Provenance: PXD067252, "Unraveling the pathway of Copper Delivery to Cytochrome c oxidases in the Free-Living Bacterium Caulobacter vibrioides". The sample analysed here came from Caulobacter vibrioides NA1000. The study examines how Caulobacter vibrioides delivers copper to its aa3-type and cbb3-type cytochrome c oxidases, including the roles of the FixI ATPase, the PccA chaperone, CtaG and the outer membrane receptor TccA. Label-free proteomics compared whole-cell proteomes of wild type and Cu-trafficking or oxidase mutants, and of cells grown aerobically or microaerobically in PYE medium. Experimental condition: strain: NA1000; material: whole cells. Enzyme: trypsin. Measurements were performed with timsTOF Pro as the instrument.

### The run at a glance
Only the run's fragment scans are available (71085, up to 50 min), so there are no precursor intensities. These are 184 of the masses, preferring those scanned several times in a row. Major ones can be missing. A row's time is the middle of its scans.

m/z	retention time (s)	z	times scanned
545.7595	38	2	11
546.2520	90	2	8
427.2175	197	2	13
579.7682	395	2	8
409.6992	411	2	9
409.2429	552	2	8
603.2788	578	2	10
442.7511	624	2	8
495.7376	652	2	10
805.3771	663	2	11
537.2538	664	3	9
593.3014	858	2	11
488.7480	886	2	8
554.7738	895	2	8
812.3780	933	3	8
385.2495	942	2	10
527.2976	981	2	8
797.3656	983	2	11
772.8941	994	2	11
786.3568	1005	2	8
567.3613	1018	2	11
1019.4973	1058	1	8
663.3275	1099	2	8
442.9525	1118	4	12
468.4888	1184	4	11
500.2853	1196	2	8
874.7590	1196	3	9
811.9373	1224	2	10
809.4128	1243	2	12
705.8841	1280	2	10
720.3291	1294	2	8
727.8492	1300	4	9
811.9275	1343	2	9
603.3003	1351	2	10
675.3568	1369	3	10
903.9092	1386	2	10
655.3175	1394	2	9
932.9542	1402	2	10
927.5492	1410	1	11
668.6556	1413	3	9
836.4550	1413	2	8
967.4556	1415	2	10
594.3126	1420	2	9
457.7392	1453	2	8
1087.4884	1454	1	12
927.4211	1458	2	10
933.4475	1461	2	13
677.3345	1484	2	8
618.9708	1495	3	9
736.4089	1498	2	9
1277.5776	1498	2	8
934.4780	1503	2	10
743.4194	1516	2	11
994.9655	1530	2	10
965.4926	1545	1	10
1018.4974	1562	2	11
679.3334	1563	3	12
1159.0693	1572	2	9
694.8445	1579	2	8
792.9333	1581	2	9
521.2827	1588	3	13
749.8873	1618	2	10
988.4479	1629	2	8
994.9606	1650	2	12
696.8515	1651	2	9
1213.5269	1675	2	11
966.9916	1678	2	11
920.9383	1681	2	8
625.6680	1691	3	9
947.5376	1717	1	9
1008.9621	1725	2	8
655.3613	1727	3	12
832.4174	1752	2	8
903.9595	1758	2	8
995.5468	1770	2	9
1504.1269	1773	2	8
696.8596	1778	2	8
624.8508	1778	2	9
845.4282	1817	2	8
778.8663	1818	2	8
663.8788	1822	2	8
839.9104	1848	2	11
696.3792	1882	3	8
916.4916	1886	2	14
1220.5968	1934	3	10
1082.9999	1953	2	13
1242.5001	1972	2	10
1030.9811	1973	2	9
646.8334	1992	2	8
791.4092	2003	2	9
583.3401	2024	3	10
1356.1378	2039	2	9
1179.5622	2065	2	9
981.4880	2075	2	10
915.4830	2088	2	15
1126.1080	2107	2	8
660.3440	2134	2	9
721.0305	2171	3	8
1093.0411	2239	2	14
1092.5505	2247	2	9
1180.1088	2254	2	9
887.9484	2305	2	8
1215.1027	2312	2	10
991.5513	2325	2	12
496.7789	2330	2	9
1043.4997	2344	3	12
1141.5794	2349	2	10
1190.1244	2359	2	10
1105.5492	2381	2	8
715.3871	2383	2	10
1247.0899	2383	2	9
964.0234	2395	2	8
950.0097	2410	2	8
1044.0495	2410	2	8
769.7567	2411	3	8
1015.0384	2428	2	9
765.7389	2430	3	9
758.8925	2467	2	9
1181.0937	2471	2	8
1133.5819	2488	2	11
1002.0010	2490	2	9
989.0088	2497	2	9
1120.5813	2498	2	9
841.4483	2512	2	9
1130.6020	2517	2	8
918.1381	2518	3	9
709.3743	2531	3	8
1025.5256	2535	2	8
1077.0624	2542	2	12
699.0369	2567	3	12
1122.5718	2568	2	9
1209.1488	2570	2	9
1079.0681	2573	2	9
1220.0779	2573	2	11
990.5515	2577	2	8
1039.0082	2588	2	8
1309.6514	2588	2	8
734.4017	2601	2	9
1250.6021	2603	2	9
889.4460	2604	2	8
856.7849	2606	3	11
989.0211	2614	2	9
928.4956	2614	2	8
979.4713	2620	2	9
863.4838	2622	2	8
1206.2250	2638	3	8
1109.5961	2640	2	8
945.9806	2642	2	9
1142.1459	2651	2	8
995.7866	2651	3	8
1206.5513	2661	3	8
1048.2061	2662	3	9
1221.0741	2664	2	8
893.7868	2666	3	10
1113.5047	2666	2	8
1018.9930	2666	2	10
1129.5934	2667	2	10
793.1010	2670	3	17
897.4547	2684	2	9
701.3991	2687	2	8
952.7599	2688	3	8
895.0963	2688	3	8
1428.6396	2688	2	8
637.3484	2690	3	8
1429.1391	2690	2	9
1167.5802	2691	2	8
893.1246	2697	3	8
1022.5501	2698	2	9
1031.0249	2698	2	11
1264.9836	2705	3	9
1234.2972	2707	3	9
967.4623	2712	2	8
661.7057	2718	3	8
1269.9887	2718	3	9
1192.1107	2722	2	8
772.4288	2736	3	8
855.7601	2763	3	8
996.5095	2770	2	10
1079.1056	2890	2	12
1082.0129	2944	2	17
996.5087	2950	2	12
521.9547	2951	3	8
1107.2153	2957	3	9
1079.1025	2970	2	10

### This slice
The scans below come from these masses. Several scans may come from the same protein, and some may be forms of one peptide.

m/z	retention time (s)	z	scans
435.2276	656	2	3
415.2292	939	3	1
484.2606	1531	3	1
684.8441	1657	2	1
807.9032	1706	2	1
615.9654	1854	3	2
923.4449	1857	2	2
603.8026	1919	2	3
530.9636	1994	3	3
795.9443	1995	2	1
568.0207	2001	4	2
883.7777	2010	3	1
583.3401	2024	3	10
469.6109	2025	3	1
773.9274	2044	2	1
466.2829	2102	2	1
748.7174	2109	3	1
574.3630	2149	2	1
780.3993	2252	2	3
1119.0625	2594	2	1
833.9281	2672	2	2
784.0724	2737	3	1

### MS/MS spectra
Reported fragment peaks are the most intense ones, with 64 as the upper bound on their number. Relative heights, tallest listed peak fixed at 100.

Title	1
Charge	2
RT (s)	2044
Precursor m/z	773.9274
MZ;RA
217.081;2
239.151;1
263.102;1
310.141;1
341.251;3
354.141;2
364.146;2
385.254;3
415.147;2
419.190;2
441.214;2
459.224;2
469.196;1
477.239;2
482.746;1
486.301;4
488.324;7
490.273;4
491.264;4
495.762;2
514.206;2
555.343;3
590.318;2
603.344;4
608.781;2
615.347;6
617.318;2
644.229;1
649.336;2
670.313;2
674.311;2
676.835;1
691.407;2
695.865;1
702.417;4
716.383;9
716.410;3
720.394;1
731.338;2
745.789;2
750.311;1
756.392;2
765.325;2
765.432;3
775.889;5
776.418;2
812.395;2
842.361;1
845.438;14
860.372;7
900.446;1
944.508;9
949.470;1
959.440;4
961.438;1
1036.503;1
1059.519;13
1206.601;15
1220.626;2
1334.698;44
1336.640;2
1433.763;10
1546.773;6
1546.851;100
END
Plausible peptides:
1. IVKFDVETETPIR, very high, 99%
Labelled peaks: FD internal = 263.102, b3 = 341.251, y3 = 385.254, y4 = 486.301, b4 = 488.324, b5 = 603.344, y5 = 615.347, b6 = 702.417, y6 = 716.383, y7 = 845.438, y8 = 944.508, y9 = 1059.519, y10 = 1206.601, y11 = 1334.698, y12 = 1433.763, prec = 1546.851

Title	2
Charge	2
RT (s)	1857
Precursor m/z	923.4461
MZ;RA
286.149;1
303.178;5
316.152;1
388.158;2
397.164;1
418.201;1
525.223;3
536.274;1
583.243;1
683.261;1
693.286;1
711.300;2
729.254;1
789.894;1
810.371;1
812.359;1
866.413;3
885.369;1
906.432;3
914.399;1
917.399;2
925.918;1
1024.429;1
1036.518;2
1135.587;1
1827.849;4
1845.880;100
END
Plausible peptides:
1. HMQQWVLGPVHDDQR, very high, 99%
Labelled peaks: y2-NH3 = 286.149, y2 = 303.178, b3 = 397.164, y3 = 418.201, b4 = 525.223, b5-H2O = 693.286, b5 = 711.300, b6 = 810.371, y7 = 866.413, b7-NH3 = 906.432, y9 = 1036.518, y10 = 1135.587, prec = 1845.880

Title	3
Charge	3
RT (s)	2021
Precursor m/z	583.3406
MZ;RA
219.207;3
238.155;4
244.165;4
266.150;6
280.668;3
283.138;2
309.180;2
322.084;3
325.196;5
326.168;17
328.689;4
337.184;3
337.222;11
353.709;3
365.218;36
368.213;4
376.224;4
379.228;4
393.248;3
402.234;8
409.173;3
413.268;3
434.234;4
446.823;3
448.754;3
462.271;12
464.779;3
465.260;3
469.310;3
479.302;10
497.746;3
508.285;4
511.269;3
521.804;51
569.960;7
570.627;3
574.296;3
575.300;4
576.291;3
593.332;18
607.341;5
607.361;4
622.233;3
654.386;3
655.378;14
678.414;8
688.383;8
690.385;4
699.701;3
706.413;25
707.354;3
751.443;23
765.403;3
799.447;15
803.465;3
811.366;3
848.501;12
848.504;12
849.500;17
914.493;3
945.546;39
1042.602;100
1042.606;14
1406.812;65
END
Plausible peptides:
1. IDLPPAVPPPPNAPKPK, very high, 99%
Labelled peaks: y2 = 244.165, PPA internal = 266.150, PNA internal = 283.138, DLP internal = 326.168, PPAV internal = 365.218, y7++ = 376.224, PPAVP internal = 462.271, y4 = 469.310, PNAPK internal = 508.285, y10++ = 521.804, PPPPNA internal = 574.296, b6 = 607.341, y6 = 654.386, y13++ = 655.378, a7 = 678.414, b7 = 706.413, y7 = 751.443, b8 = 803.465, y8 = 848.501, y9 = 945.546, y10 = 1042.606, y14 = 1406.812

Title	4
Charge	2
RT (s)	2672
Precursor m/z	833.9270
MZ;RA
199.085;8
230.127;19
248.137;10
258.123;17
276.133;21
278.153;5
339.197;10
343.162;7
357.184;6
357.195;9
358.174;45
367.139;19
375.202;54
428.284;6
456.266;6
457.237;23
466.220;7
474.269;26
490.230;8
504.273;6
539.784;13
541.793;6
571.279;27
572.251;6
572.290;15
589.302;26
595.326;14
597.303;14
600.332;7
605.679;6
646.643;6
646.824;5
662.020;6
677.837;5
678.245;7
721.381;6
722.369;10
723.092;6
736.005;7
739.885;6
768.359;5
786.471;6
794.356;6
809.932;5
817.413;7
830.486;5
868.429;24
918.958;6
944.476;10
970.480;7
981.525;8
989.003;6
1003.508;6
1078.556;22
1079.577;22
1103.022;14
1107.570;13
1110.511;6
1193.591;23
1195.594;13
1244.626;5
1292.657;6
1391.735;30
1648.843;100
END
Plausible peptides:
1. QFVVDPIDGTVAFMK, very high, 99%
Labelled peaks: a2 = 248.137, b2-H2O = 258.123, b2 = 276.133, y2 = 278.153, b3-H2O = 357.195, b3-NH3 = 358.174, b3 = 375.202, b4-H2O = 456.266, b4-NH3 = 457.237, b4 = 474.269, y10++ = 539.784, b5-H2O = 571.279, b5 = 589.302, y5 = 595.326, y11++ = 597.303, y12++ = 646.824, y8 = 868.429, y9 = 981.525, y10 = 1078.556, y11 = 1193.591, y12 = 1292.657, y13 = 1391.735

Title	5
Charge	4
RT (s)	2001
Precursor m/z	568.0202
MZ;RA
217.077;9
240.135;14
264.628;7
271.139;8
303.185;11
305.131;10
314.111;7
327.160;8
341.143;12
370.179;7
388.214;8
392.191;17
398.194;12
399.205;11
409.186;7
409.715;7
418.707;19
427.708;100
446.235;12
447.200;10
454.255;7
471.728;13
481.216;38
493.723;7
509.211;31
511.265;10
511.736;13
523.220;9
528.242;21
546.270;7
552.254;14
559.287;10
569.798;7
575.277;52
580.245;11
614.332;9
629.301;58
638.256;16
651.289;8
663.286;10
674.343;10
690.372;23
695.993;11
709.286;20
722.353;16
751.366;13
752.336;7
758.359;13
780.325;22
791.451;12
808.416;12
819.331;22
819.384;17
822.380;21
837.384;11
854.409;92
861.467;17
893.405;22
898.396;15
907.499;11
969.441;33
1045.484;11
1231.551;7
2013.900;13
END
Plausible peptides:
1. LAADGGAHAEIFFDPQTHTDR, high, 90%
Labelled peaks: y4++ = 264.628, DPQ internal = 341.143, y6-H2O++ = 370.179, y7-H2O++ = 418.707, y7++ = 427.708, y4 = 528.242, y5 = 629.301, y7-NH3 = 837.384, y7 = 854.409, b10 = 893.405, y8 = 969.441, y18 = 2013.900

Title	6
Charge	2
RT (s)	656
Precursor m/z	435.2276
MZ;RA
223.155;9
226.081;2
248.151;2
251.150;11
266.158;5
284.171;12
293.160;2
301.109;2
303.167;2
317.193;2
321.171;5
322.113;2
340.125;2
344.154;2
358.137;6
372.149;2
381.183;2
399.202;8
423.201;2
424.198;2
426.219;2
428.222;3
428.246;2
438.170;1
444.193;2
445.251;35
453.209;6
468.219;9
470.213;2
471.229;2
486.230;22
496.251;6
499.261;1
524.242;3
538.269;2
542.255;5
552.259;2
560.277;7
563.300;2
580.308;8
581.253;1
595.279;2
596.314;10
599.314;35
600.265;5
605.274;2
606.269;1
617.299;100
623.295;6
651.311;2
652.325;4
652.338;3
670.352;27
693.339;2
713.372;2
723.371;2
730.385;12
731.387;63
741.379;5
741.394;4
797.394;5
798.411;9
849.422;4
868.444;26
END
Plausible peptides:
1. AGAALSDHK, very high, 99%
Labelled peaks: y2 = 284.171, SDH-H2O internal = 322.113, SDH internal = 340.125, y3 = 399.202, prec-H2O++ = 426.219, LSDH internal = 453.209, y4-H2O = 468.219, y4 = 486.230, y5 = 599.314, y6-H2O = 652.338, y6 = 670.352, y7 = 741.394, y8 = 798.411

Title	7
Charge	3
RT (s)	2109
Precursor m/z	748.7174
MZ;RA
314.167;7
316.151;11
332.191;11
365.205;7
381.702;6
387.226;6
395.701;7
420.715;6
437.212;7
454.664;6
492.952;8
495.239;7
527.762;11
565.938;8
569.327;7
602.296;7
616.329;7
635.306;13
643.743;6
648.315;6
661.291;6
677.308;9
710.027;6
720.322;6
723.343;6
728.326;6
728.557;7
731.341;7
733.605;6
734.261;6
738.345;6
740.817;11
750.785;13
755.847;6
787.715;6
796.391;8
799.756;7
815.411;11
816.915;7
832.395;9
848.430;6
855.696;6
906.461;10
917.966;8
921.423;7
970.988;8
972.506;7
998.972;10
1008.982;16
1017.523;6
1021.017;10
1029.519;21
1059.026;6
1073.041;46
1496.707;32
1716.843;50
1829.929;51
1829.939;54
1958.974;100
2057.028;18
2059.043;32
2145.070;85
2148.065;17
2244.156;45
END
Plausible peptides:
1. VSVELSYTHLSNGQIFHQGK, very high, 99%
Labelled peaks: SVE internal = 316.151, y3 = 332.191, y6++ = 365.205, y14++ = 815.411, y16-H2O++ = 906.461, y17-H2O++ = 970.988, b18++ = 1021.017, y18++ = 1029.519, y19++ = 1073.041, y15 = 1716.843, y16 = 1829.929, y17 = 1958.974, y19 = 2145.070

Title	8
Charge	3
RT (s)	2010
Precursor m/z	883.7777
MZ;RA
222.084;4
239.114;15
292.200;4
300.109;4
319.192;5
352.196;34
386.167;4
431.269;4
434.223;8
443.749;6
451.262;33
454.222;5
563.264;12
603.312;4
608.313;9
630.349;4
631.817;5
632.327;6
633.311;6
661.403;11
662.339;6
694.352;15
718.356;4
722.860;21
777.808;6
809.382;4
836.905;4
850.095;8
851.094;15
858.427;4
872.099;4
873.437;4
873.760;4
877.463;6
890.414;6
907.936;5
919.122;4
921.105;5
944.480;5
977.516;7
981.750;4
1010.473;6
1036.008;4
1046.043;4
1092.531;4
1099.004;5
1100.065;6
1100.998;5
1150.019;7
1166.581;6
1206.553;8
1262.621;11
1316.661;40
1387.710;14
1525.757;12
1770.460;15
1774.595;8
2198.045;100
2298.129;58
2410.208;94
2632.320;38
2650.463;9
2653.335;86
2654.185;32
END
Plausible peptides:
1. THIVPISHSQDTAGPMTLTVEDTAK, very high, 99%
Labelled peaks: b2 = 239.114, y3 = 319.192, b3 = 352.196, y4 = 434.223, b4 = 451.262, y5 = 563.264, y11++ = 603.312, b11++ = 608.313, y12++ = 631.817, b6 = 661.403, y6 = 662.339, b13++ = 694.352, b14++ = 722.860, b16++ = 836.905, y24+++ = 850.095, y9 = 977.516, y12 = 1262.621, b12 = 1316.661, b13 = 1387.710, y22 = 2298.129

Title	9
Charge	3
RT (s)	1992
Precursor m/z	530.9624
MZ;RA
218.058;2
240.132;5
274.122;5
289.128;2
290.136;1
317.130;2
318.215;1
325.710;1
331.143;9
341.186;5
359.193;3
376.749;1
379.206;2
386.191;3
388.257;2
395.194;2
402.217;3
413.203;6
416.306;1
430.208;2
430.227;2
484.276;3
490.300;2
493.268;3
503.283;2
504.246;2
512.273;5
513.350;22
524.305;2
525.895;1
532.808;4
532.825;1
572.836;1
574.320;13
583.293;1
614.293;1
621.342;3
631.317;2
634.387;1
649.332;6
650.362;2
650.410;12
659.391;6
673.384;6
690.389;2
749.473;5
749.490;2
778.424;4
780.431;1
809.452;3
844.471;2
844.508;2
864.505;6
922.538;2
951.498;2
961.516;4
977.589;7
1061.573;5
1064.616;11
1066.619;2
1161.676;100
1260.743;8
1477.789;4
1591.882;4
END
Plausible peptides:
1. LC[+57.0215]GVPSLDVHPLKR, very high, 99%
Labelled peaks: C[+57.0215]G internal = 218.058, b2 = 274.122, C[+57.0215]GV internal = 317.130, y5++ = 325.710, b3 = 331.143, a4 = 402.217, PSLD internal = 413.203, y3 = 416.306, b4 = 430.208, y13+++ = 493.268, PSLDV internal = 512.273, y4 = 513.350, y9-NH3++ = 524.305, y9++ = 532.808, y10-NH3++ = 572.836, b6 = 614.293, PSLDVH internal = 649.332, y5 = 650.410, y12++ = 659.391, y6 = 749.473, y7 = 864.505, y8 = 977.589, y9 = 1064.616, y10 = 1161.676, y11 = 1260.743, y13 = 1477.789

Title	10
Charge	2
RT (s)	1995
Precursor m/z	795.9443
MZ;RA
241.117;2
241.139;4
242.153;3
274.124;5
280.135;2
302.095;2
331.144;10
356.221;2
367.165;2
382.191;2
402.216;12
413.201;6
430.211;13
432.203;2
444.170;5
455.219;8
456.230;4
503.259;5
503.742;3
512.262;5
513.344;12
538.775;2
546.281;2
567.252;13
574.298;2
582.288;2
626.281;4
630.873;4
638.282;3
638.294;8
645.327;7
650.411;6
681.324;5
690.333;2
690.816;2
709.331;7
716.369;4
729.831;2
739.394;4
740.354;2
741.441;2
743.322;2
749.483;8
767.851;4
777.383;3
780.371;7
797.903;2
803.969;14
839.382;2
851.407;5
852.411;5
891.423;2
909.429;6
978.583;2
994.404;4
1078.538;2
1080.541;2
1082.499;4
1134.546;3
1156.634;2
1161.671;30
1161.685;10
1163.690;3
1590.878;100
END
Same neutral mass as scan 9, at another charge and at about the same time. The peaks in common include scan 9's b2, b3, b4, y4, y5, y6 and y10.
Plausible peptides:
1. LC[+57.0215]GVPSLDVHPLKR, very high, 99%
Labelled peaks: b2 = 274.124, b3 = 331.144, a4 = 402.216, PSLD internal = 413.201, b4 = 430.211, y4 = 513.344, y11++ = 630.873, y5 = 650.411, y13++ = 739.394, y6 = 749.483, b10 = 1078.538, y10 = 1161.671, prec = 1590.878

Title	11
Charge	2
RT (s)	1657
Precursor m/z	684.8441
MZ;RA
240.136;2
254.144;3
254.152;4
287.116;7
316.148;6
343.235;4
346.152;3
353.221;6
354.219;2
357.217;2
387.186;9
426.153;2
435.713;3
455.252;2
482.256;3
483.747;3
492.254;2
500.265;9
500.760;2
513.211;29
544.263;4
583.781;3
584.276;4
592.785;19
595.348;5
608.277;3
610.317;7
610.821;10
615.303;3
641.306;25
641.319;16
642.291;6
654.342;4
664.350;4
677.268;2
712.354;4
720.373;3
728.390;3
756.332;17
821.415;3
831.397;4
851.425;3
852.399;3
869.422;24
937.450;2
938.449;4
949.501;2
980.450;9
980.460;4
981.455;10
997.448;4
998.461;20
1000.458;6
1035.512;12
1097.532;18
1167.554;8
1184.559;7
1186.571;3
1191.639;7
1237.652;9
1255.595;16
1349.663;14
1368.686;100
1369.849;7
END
Plausible peptides: unknown

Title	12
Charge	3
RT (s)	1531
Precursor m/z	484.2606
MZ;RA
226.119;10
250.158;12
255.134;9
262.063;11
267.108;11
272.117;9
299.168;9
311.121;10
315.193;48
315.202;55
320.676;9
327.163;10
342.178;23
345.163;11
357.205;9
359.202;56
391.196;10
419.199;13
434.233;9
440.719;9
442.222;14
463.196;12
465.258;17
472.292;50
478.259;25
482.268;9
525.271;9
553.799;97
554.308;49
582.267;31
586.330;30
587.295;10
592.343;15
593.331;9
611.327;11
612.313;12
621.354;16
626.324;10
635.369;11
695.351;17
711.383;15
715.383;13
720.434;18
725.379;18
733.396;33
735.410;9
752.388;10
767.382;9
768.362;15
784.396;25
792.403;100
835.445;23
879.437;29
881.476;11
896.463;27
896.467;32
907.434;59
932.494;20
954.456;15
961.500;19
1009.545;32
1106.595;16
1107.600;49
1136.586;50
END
Plausible peptides:
1. TKDPLYFRDPAK, very high, 99%
Labelled peaks: y3 = 315.202, b3-H2O = 327.163, b4 = 442.222, prec-H2O+++ = 478.259, y9++ = 553.799, YFRD internal = 582.267, y5 = 586.330, y6-H2O = 715.383, y6 = 733.396, PLYFRD internal = 792.403, y7-NH3 = 879.437, y7 = 896.463, y8 = 1009.545, y9 = 1106.595, b9 = 1136.586

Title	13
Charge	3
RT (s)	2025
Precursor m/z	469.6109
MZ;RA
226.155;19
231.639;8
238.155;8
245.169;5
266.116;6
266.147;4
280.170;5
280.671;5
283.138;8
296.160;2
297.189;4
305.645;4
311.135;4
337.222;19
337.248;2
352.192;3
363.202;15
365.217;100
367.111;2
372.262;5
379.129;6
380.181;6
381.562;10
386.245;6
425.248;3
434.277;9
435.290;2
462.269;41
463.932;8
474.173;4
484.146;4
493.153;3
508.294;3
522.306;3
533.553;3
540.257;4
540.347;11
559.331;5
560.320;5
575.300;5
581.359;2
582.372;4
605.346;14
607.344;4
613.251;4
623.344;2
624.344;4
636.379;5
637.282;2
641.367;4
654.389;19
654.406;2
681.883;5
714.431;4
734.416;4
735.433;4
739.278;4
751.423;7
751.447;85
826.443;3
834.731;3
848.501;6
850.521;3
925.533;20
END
Compared with scan 3, this peptide measures about 341.19 Da lighter. The peaks in common include scan 3's y6, y7 and y8. Shifted by that mass: that scan's b6 to 266.147 (b3 here), b7 to 365.217 (b4 here), b8 to 462.269 (b5 here).
Plausible peptides:
1. PPAVPPPPNAPKPK, very high, 99%
Labelled peaks: y2-H2O = 226.155, a3 = 238.155, b3 = 266.147, PNA internal = 283.138, APK internal = 297.189, a4 = 337.222, b4 = 365.217, y3 = 372.262, a5 = 434.277, b5 = 462.269, prec-NH3+++ = 463.932, y5 = 540.347, b6 = 559.331, y6 = 654.389, y7-NH3 = 734.416, b8-H2O = 735.433, y7 = 751.447, y8 = 848.501

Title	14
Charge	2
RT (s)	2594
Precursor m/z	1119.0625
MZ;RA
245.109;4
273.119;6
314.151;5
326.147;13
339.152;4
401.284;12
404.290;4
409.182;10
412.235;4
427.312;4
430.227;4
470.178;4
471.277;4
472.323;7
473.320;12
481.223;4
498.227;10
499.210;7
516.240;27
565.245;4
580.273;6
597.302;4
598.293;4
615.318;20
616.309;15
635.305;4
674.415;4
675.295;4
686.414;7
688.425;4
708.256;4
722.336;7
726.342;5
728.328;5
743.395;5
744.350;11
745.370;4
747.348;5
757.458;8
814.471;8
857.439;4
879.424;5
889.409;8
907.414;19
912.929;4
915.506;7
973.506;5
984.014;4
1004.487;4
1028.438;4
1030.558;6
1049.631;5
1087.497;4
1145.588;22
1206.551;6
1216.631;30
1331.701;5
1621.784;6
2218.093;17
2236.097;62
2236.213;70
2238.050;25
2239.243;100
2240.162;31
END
Plausible peptides: unidentified
Part of the spectrum fits: NASATAVEYLADDTGADVALLR (2+), giving b3 = 273.119, y4 = 472.323, b6 = 516.240, b8 = 744.350, y7 = 757.458, b9 = 907.414, y10 = 1030.558

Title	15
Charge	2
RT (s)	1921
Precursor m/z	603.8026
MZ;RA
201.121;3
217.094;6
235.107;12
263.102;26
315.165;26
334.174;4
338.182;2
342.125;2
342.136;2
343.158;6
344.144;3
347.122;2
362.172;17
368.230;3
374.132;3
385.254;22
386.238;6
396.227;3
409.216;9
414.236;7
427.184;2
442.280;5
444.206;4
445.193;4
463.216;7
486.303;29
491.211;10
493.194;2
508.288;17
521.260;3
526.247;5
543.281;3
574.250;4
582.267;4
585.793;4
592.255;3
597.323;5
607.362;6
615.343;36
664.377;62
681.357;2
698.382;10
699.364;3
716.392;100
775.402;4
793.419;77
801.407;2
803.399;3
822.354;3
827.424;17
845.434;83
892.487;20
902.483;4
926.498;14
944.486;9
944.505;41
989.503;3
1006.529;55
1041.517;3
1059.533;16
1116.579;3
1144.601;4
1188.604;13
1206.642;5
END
Compared with scan 1, the neutral mass is about 340.25 Da lighter. Recurring here: scan 1's y3, y4, y5, y6, y7, y8 and y9. Shifted by that mass: scan 1's b5 to 263.102 (b2 here), b6 to 362.172 (b3 here).
Plausible peptides:
1. FDVETETPIR, very high, 99%
Labelled peaks: a2 = 235.107, b2 = 263.102, a3 = 334.174, DVE internal = 344.144, b3 = 362.172, y3-NH3 = 368.230, y3 = 385.254, DVET internal = 445.193, a4 = 463.216, y4 = 486.303, b4 = 491.211, y9-H2O++ = 521.260, b5-H2O = 574.250, b5 = 592.255, y5 = 615.343, y6-H2O = 698.382, y6-NH3 = 699.364, y6 = 716.392, b7 = 822.354, y7-H2O = 827.424, y7 = 845.434, y8-H2O = 926.498, y8 = 944.505, y9-H2O = 1041.517, y9 = 1059.533
Likely interfering peptide: TVNVEGVVAYR (2+), giving b2 = 201.121, b3 = 315.165, y2 = 338.182, y3 = 409.216, b4 = 414.236, y4 = 508.288, y6 = 664.377, y7 = 793.419, y8 = 892.487, y9 = 1006.529

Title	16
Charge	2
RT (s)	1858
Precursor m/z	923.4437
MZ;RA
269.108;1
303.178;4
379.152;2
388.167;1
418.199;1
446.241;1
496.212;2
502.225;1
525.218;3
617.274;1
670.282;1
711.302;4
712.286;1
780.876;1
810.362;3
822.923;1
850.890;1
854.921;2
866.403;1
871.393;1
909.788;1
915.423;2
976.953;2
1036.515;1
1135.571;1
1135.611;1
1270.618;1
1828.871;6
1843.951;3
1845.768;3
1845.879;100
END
The same precursor as scan 2 and at about the same time. Shared peaks include that scan's b4, b5, b6, y2, y3, y7, y9 and y10.
Plausible peptides:
1. HMQQWVLGPVHDDQR, very high, 99%
Labelled peaks: b2 = 269.108, y2 = 303.178, b3-H2O = 379.152, y3 = 418.199, b4 = 525.218, y5 = 670.282, b5 = 711.302, y13-NH3++ = 780.876, b6 = 810.362, y14++ = 854.921, y7 = 866.403, y9 = 1036.515, y10 = 1135.571

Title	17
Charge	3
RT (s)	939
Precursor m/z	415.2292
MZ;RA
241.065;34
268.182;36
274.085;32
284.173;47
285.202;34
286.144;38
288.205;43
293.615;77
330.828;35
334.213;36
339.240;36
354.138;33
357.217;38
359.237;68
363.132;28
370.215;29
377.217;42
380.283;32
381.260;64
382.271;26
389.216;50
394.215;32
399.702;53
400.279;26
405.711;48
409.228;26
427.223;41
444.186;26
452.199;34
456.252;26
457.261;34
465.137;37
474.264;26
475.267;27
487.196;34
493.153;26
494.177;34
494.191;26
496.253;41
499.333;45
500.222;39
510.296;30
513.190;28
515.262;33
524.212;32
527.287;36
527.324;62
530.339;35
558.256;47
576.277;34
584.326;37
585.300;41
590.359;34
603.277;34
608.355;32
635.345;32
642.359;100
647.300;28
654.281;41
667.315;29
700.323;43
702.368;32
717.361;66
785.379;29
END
Plausible peptides:
1. KRLEDQDALR, very high, 99%
Labelled peaks: b2-NH3 = 268.182, b2 = 285.202, y2 = 288.205, y3 = 359.237, b3-H2O = 380.283, b3-NH3 = 381.260, prec-H2O+++ = 409.228, y4-H2O = 456.252, y4 = 474.264, a4 = 499.333, b4-NH3 = 510.296, b4 = 527.324, y5-H2O = 584.326, y5-NH3 = 585.300, b5 = 642.359, y6-NH3 = 700.323, y6 = 717.361

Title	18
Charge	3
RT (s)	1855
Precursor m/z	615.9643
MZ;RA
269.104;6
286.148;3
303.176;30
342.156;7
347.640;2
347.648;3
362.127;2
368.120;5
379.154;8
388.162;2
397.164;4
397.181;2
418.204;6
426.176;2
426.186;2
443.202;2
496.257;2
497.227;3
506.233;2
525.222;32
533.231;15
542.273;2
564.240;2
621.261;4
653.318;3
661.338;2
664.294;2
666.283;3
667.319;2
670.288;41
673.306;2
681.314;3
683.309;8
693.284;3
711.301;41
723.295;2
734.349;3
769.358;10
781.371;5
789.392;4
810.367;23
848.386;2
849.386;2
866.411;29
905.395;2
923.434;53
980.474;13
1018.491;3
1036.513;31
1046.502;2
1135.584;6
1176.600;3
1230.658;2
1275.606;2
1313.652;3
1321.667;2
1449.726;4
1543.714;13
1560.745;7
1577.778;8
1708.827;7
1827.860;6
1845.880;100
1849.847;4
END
The same neutral mass as scan 16, at another charge and at about the same time. Shared peaks include that scan's b5, b6, y2, y3, y5, y7, y9 and y10.
Plausible peptides:
1. HMQQWVLGPVHDDQR, very high, 99%
Labelled peaks: b2 = 269.104, y2-NH3 = 286.148, y2 = 303.176, b5-NH3++ = 347.640, HDD internal = 368.120, b3-H2O = 379.154, MQQ internal = 388.162, b3 = 397.164, b6-NH3++ = 397.181, y3 = 418.204, QQW internal = 443.202, a4 = 497.227, b4 = 525.222, y4 = 533.231, QQWV internal = 542.273, PVHDD internal = 564.240, y11++ = 661.338, y5 = 670.288, a5 = 683.309, b5-H2O = 693.284, b5 = 711.301, y6 = 769.358, y13++ = 789.392, b6 = 810.367, y7-NH3 = 849.386, y7 = 866.411, y8 = 923.434, b8 = 980.474, y9 = 1036.513, y10 = 1135.584, b10 = 1176.600, b11 = 1313.652, y11 = 1321.667, y12 = 1449.726, b13 = 1543.714, y13-NH3 = 1560.745, y13 = 1577.778, y14 = 1708.827, prec = 1845.880

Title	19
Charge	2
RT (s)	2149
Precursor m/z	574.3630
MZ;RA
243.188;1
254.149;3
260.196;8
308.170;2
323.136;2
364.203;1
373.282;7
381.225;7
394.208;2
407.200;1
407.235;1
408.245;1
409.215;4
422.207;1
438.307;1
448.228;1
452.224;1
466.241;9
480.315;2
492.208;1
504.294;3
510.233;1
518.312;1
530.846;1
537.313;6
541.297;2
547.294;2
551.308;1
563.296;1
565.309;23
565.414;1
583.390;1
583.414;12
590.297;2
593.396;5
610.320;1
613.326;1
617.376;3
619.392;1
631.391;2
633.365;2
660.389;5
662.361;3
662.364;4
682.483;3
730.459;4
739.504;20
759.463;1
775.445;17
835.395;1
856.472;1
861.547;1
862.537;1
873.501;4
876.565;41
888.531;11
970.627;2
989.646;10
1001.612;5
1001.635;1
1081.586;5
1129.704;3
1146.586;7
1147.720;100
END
Plausible peptides:
1. SALHGVPILLK, very high, 99%
Labelled peaks: b3-H2O = 254.149, y2 = 260.196, LHG internal = 308.170, y3 = 373.282, a4 = 381.225, b4 = 409.215, b5-H2O = 448.228, b5 = 466.241, y10++ = 530.846, a6 = 537.313, b6-H2O = 547.294, b6 = 565.309, y5 = 583.414, b7 = 662.361, y6 = 682.483, y7 = 739.504, b8 = 775.445, y8 = 876.565, b9 = 888.531, y9 = 989.646, b10 = 1001.612, prec = 1147.720

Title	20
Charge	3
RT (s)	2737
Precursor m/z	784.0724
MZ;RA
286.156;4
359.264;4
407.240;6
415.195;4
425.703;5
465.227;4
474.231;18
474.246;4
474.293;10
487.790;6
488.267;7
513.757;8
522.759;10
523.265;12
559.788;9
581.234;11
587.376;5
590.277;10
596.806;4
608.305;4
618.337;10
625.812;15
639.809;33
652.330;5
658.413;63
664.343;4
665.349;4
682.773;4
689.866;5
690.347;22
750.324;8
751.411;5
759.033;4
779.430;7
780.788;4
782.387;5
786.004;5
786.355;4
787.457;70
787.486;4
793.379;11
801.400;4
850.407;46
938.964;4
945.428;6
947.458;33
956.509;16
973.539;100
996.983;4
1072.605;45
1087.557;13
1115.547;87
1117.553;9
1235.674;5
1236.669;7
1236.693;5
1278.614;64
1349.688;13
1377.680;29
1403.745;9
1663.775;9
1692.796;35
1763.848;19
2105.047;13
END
Plausible peptides:
1. VVAHAGEEGPPAYVWEAIDLVK, very high, 99%
Labelled peaks: VW internal = 286.156, y3 = 359.264, b4 = 407.240, VWE internal = 415.195, b9++ = 425.703, b10-H2O++ = 465.227, b10++ = 474.231, y4 = 474.293, b11-H2O++ = 513.757, b11++ = 522.759, b11++ isotope = 523.265, y5 = 587.376, y10++ = 618.337, b13++ = 639.809, y6 = 658.413, b7 = 664.343, y14++ = 779.430, b15++ = 782.387, y7 = 787.457, b8 = 793.379, b9 = 850.407, b18++ = 938.964, b10 = 947.458, y8-NH3 = 956.509, y8 = 973.539, y9 = 1072.605, a12 = 1087.557, b12 = 1115.547, y21-NH3++ = 1117.553, y10 = 1235.674, y10 isotope = 1236.669, b13 = 1278.614, a14 = 1349.688, b14 = 1377.680, y12 = 1403.745, b16 = 1692.796, b17 = 1763.848, b20 = 2105.047

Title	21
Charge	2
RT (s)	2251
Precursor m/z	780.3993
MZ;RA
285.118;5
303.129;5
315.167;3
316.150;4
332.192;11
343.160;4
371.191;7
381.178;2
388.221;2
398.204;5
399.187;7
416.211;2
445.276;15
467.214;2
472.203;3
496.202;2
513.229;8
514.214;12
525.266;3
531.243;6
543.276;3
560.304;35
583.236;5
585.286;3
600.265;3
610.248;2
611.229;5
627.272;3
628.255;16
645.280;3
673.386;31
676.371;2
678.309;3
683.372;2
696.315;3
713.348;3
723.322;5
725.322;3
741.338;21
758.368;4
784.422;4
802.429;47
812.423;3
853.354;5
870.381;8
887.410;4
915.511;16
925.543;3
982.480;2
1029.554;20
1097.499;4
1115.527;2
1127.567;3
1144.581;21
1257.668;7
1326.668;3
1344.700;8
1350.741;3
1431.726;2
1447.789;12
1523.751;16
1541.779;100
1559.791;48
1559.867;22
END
Plausible peptides:
1. QSSLDNLEIDLNAK, very high, 99%
Labelled peaks: b3-H2O = 285.118, b3 = 303.129, y3-NH3 = 315.167, SLD internal = 316.150, y3 = 332.192, LDN internal = 343.160, a4 = 388.221, b4-H2O = 398.204, b4-NH3 = 399.187, b4 = 416.211, y4 = 445.276, DNLE internal = 472.203, b5-H2O = 513.229, b5-NH3 = 514.214, b5 = 531.243, y5-NH3 = 543.276, y5 = 560.304, b6-H2O = 627.272, b6-NH3 = 628.255, b6 = 645.280, y6 = 673.386, b7-NH3 = 741.338, b7 = 758.368, y7-H2O = 784.422, y7 = 802.429, b8-NH3 = 870.381, b8 = 887.410, y8 = 915.511, b9-H2O = 982.480, y9 = 1029.554, b10-H2O = 1097.499, b10 = 1115.527, y10-NH3 = 1127.567, y10 = 1144.581, y11 = 1257.668, y12 = 1344.700, y13 = 1431.726, prec = 1559.791

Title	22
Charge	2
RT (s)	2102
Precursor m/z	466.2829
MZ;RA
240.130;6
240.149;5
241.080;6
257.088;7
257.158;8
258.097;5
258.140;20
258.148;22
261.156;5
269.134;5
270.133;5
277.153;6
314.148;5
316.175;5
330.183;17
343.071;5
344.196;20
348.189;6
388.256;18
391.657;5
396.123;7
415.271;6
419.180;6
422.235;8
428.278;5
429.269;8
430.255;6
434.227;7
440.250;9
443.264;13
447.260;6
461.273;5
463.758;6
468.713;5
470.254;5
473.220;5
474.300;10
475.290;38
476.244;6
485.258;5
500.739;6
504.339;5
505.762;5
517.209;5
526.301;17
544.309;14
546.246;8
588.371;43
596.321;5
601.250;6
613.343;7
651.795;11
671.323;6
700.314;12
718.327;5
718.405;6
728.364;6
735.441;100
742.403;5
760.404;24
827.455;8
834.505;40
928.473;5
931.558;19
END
Plausible peptides:
1. PVFISIQK, very high, 99%
Labelled peaks: y2-H2O = 257.158, y2-NH3 = 258.148, FIS-H2O internal = 330.183, b3 = 344.196, FIS internal = 348.189, y3 = 388.256, VFIS internal = 447.260, FISI internal = 461.273, y4 = 475.290, b5-H2O = 526.301, b5 = 544.309, y5 = 588.371, y6-NH3 = 718.405, y6 = 735.441, y7 = 834.505, prec = 931.558

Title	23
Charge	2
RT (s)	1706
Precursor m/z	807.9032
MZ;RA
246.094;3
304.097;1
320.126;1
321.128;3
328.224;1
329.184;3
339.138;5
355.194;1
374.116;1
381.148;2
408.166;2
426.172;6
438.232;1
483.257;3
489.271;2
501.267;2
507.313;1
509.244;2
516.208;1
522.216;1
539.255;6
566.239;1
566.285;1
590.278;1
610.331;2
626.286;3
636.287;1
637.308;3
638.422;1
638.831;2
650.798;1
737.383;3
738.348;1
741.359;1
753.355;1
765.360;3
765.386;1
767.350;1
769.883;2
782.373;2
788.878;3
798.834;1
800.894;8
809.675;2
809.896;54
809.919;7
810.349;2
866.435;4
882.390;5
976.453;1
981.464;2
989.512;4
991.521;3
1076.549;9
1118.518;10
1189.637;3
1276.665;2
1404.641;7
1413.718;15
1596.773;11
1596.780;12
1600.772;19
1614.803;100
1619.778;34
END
Plausible peptides:
1. SNHSISGWSAVGGTVR, high, 90%
Labelled peaks: b3-H2O = 321.128, b3 = 339.138, b4-H2O = 408.166, b4 = 426.172, y5 = 489.271, b5 = 539.255, b6 = 626.286, y13++ = 638.831, y10 = 989.512, y11 = 1076.549, y12 = 1189.637, y13 = 1276.665, y14 = 1413.718

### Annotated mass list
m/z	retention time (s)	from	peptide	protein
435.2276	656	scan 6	AGAALSDHK	3'-phosphoadenosine-5'-phosphosulfate (PAPS) 3'-phosphatase family protein (A0A0H3C399)
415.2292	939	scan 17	KRLEDQDALR	Phosphohydrolase, Icc family (A0A0H3C7L2)
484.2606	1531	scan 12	TKDPLYFRDPAK	Very-long-chain acyl-CoA synthetase (A0A0H3CAI6)
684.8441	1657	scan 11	unknown	-
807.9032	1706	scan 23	SNHSISGWSAVGGTVR	Enantioselective peptide amidase (A0A0H3C9E2)
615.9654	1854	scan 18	HMQQWVLGPVHDDQR	Very-long-chain acyl-CoA synthetase (A0A0H3CAI6)
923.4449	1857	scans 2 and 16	HMQQWVLGPVHDDQR	Very-long-chain acyl-CoA synthetase (A0A0H3CAI6)
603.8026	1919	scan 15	FDVETETPIR	Very-long-chain acyl-CoA synthetase (A0A0H3CAI6)
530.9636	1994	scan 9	LC[+57.0215]GVPSLDVHPLKR	CCNA_03284
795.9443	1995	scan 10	LC[+57.0215]GVPSLDVHPLKR	CCNA_03284
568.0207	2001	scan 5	LAADGGAHAEIFFDPQTHTDR	CCNA_03284
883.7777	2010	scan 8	THIVPISHSQDTAGPMTLTVEDTAK	Enantioselective peptide amidase (A0A0H3C9E2)
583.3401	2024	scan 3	IDLPPAVPPPPNAPKPK	ExbD-family protein (A0A0H3C4A4)
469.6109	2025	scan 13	PPAVPPPPNAPKPK	ExbD-family protein (A0A0H3C4A4)
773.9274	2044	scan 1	IVKFDVETETPIR	Very-long-chain acyl-CoA synthetase (A0A0H3CAI6)
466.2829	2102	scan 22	PVFISIQK	ExbD-family protein (A0A0H3C4A4)
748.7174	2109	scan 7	VSVELSYTHLSNGQIFHQGK	Lipid A 3-O-deacylase PagL (A0A0H3CBQ1)
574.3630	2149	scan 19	SALHGVPILLK	Enantioselective peptide amidase (A0A0H3C9E2)
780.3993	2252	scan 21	QSSLDNLEIDLNAK	ExbD-family protein (A0A0H3C4A4)
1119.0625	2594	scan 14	unknown	-
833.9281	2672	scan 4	QFVVDPIDGTVAFMK	3'-phosphoadenosine-5'-phosphosulfate (PAPS) 3'-phosphatase family protein (A0A0H3C399)
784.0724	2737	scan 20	VVAHAGEEGPPAYVWEAIDLVK	CCNA_03284

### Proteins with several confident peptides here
- Scans 1, 2, 12, 15, 16 and 18: 4 peptides of Very-long-chain acyl-CoA synthetase (CCNA_02384, A0A0H3CAI6). These scans cover residues 154-168, 374-386 and 565-576 of its 596 residues.
- Scans 3, 13, 21 and 22: 4 peptides of ExbD-family protein (CCNA_00324, A0A0H3C4A4). These scans cover residues 53-69, 71-78 and 88-101 of its 152 residues.
- Scans 4 and 6: 2 peptides of 3'-phosphoadenosine-5'-phosphosulfate (PAPS) 3'-phosphatase family protein (CCNA_00310, A0A0H3C399). These scans cover residues 78-92 and 214-222 of its 259 residues.
- Scans 5, 9, 10 and 20: 3 peptides of Adenine deaminase (CCNA_03284, B8H3Z4). These scans cover residues 95-115, 201-222 and 259-272 of its 344 residues.
- Scans 8, 19 and 23: 3 peptides of Enantioselective peptide amidase (CCNA_02558, A0A0H3C9E2). These scans cover residues 102-112, 166-181 and 240-264 of its 528 residues.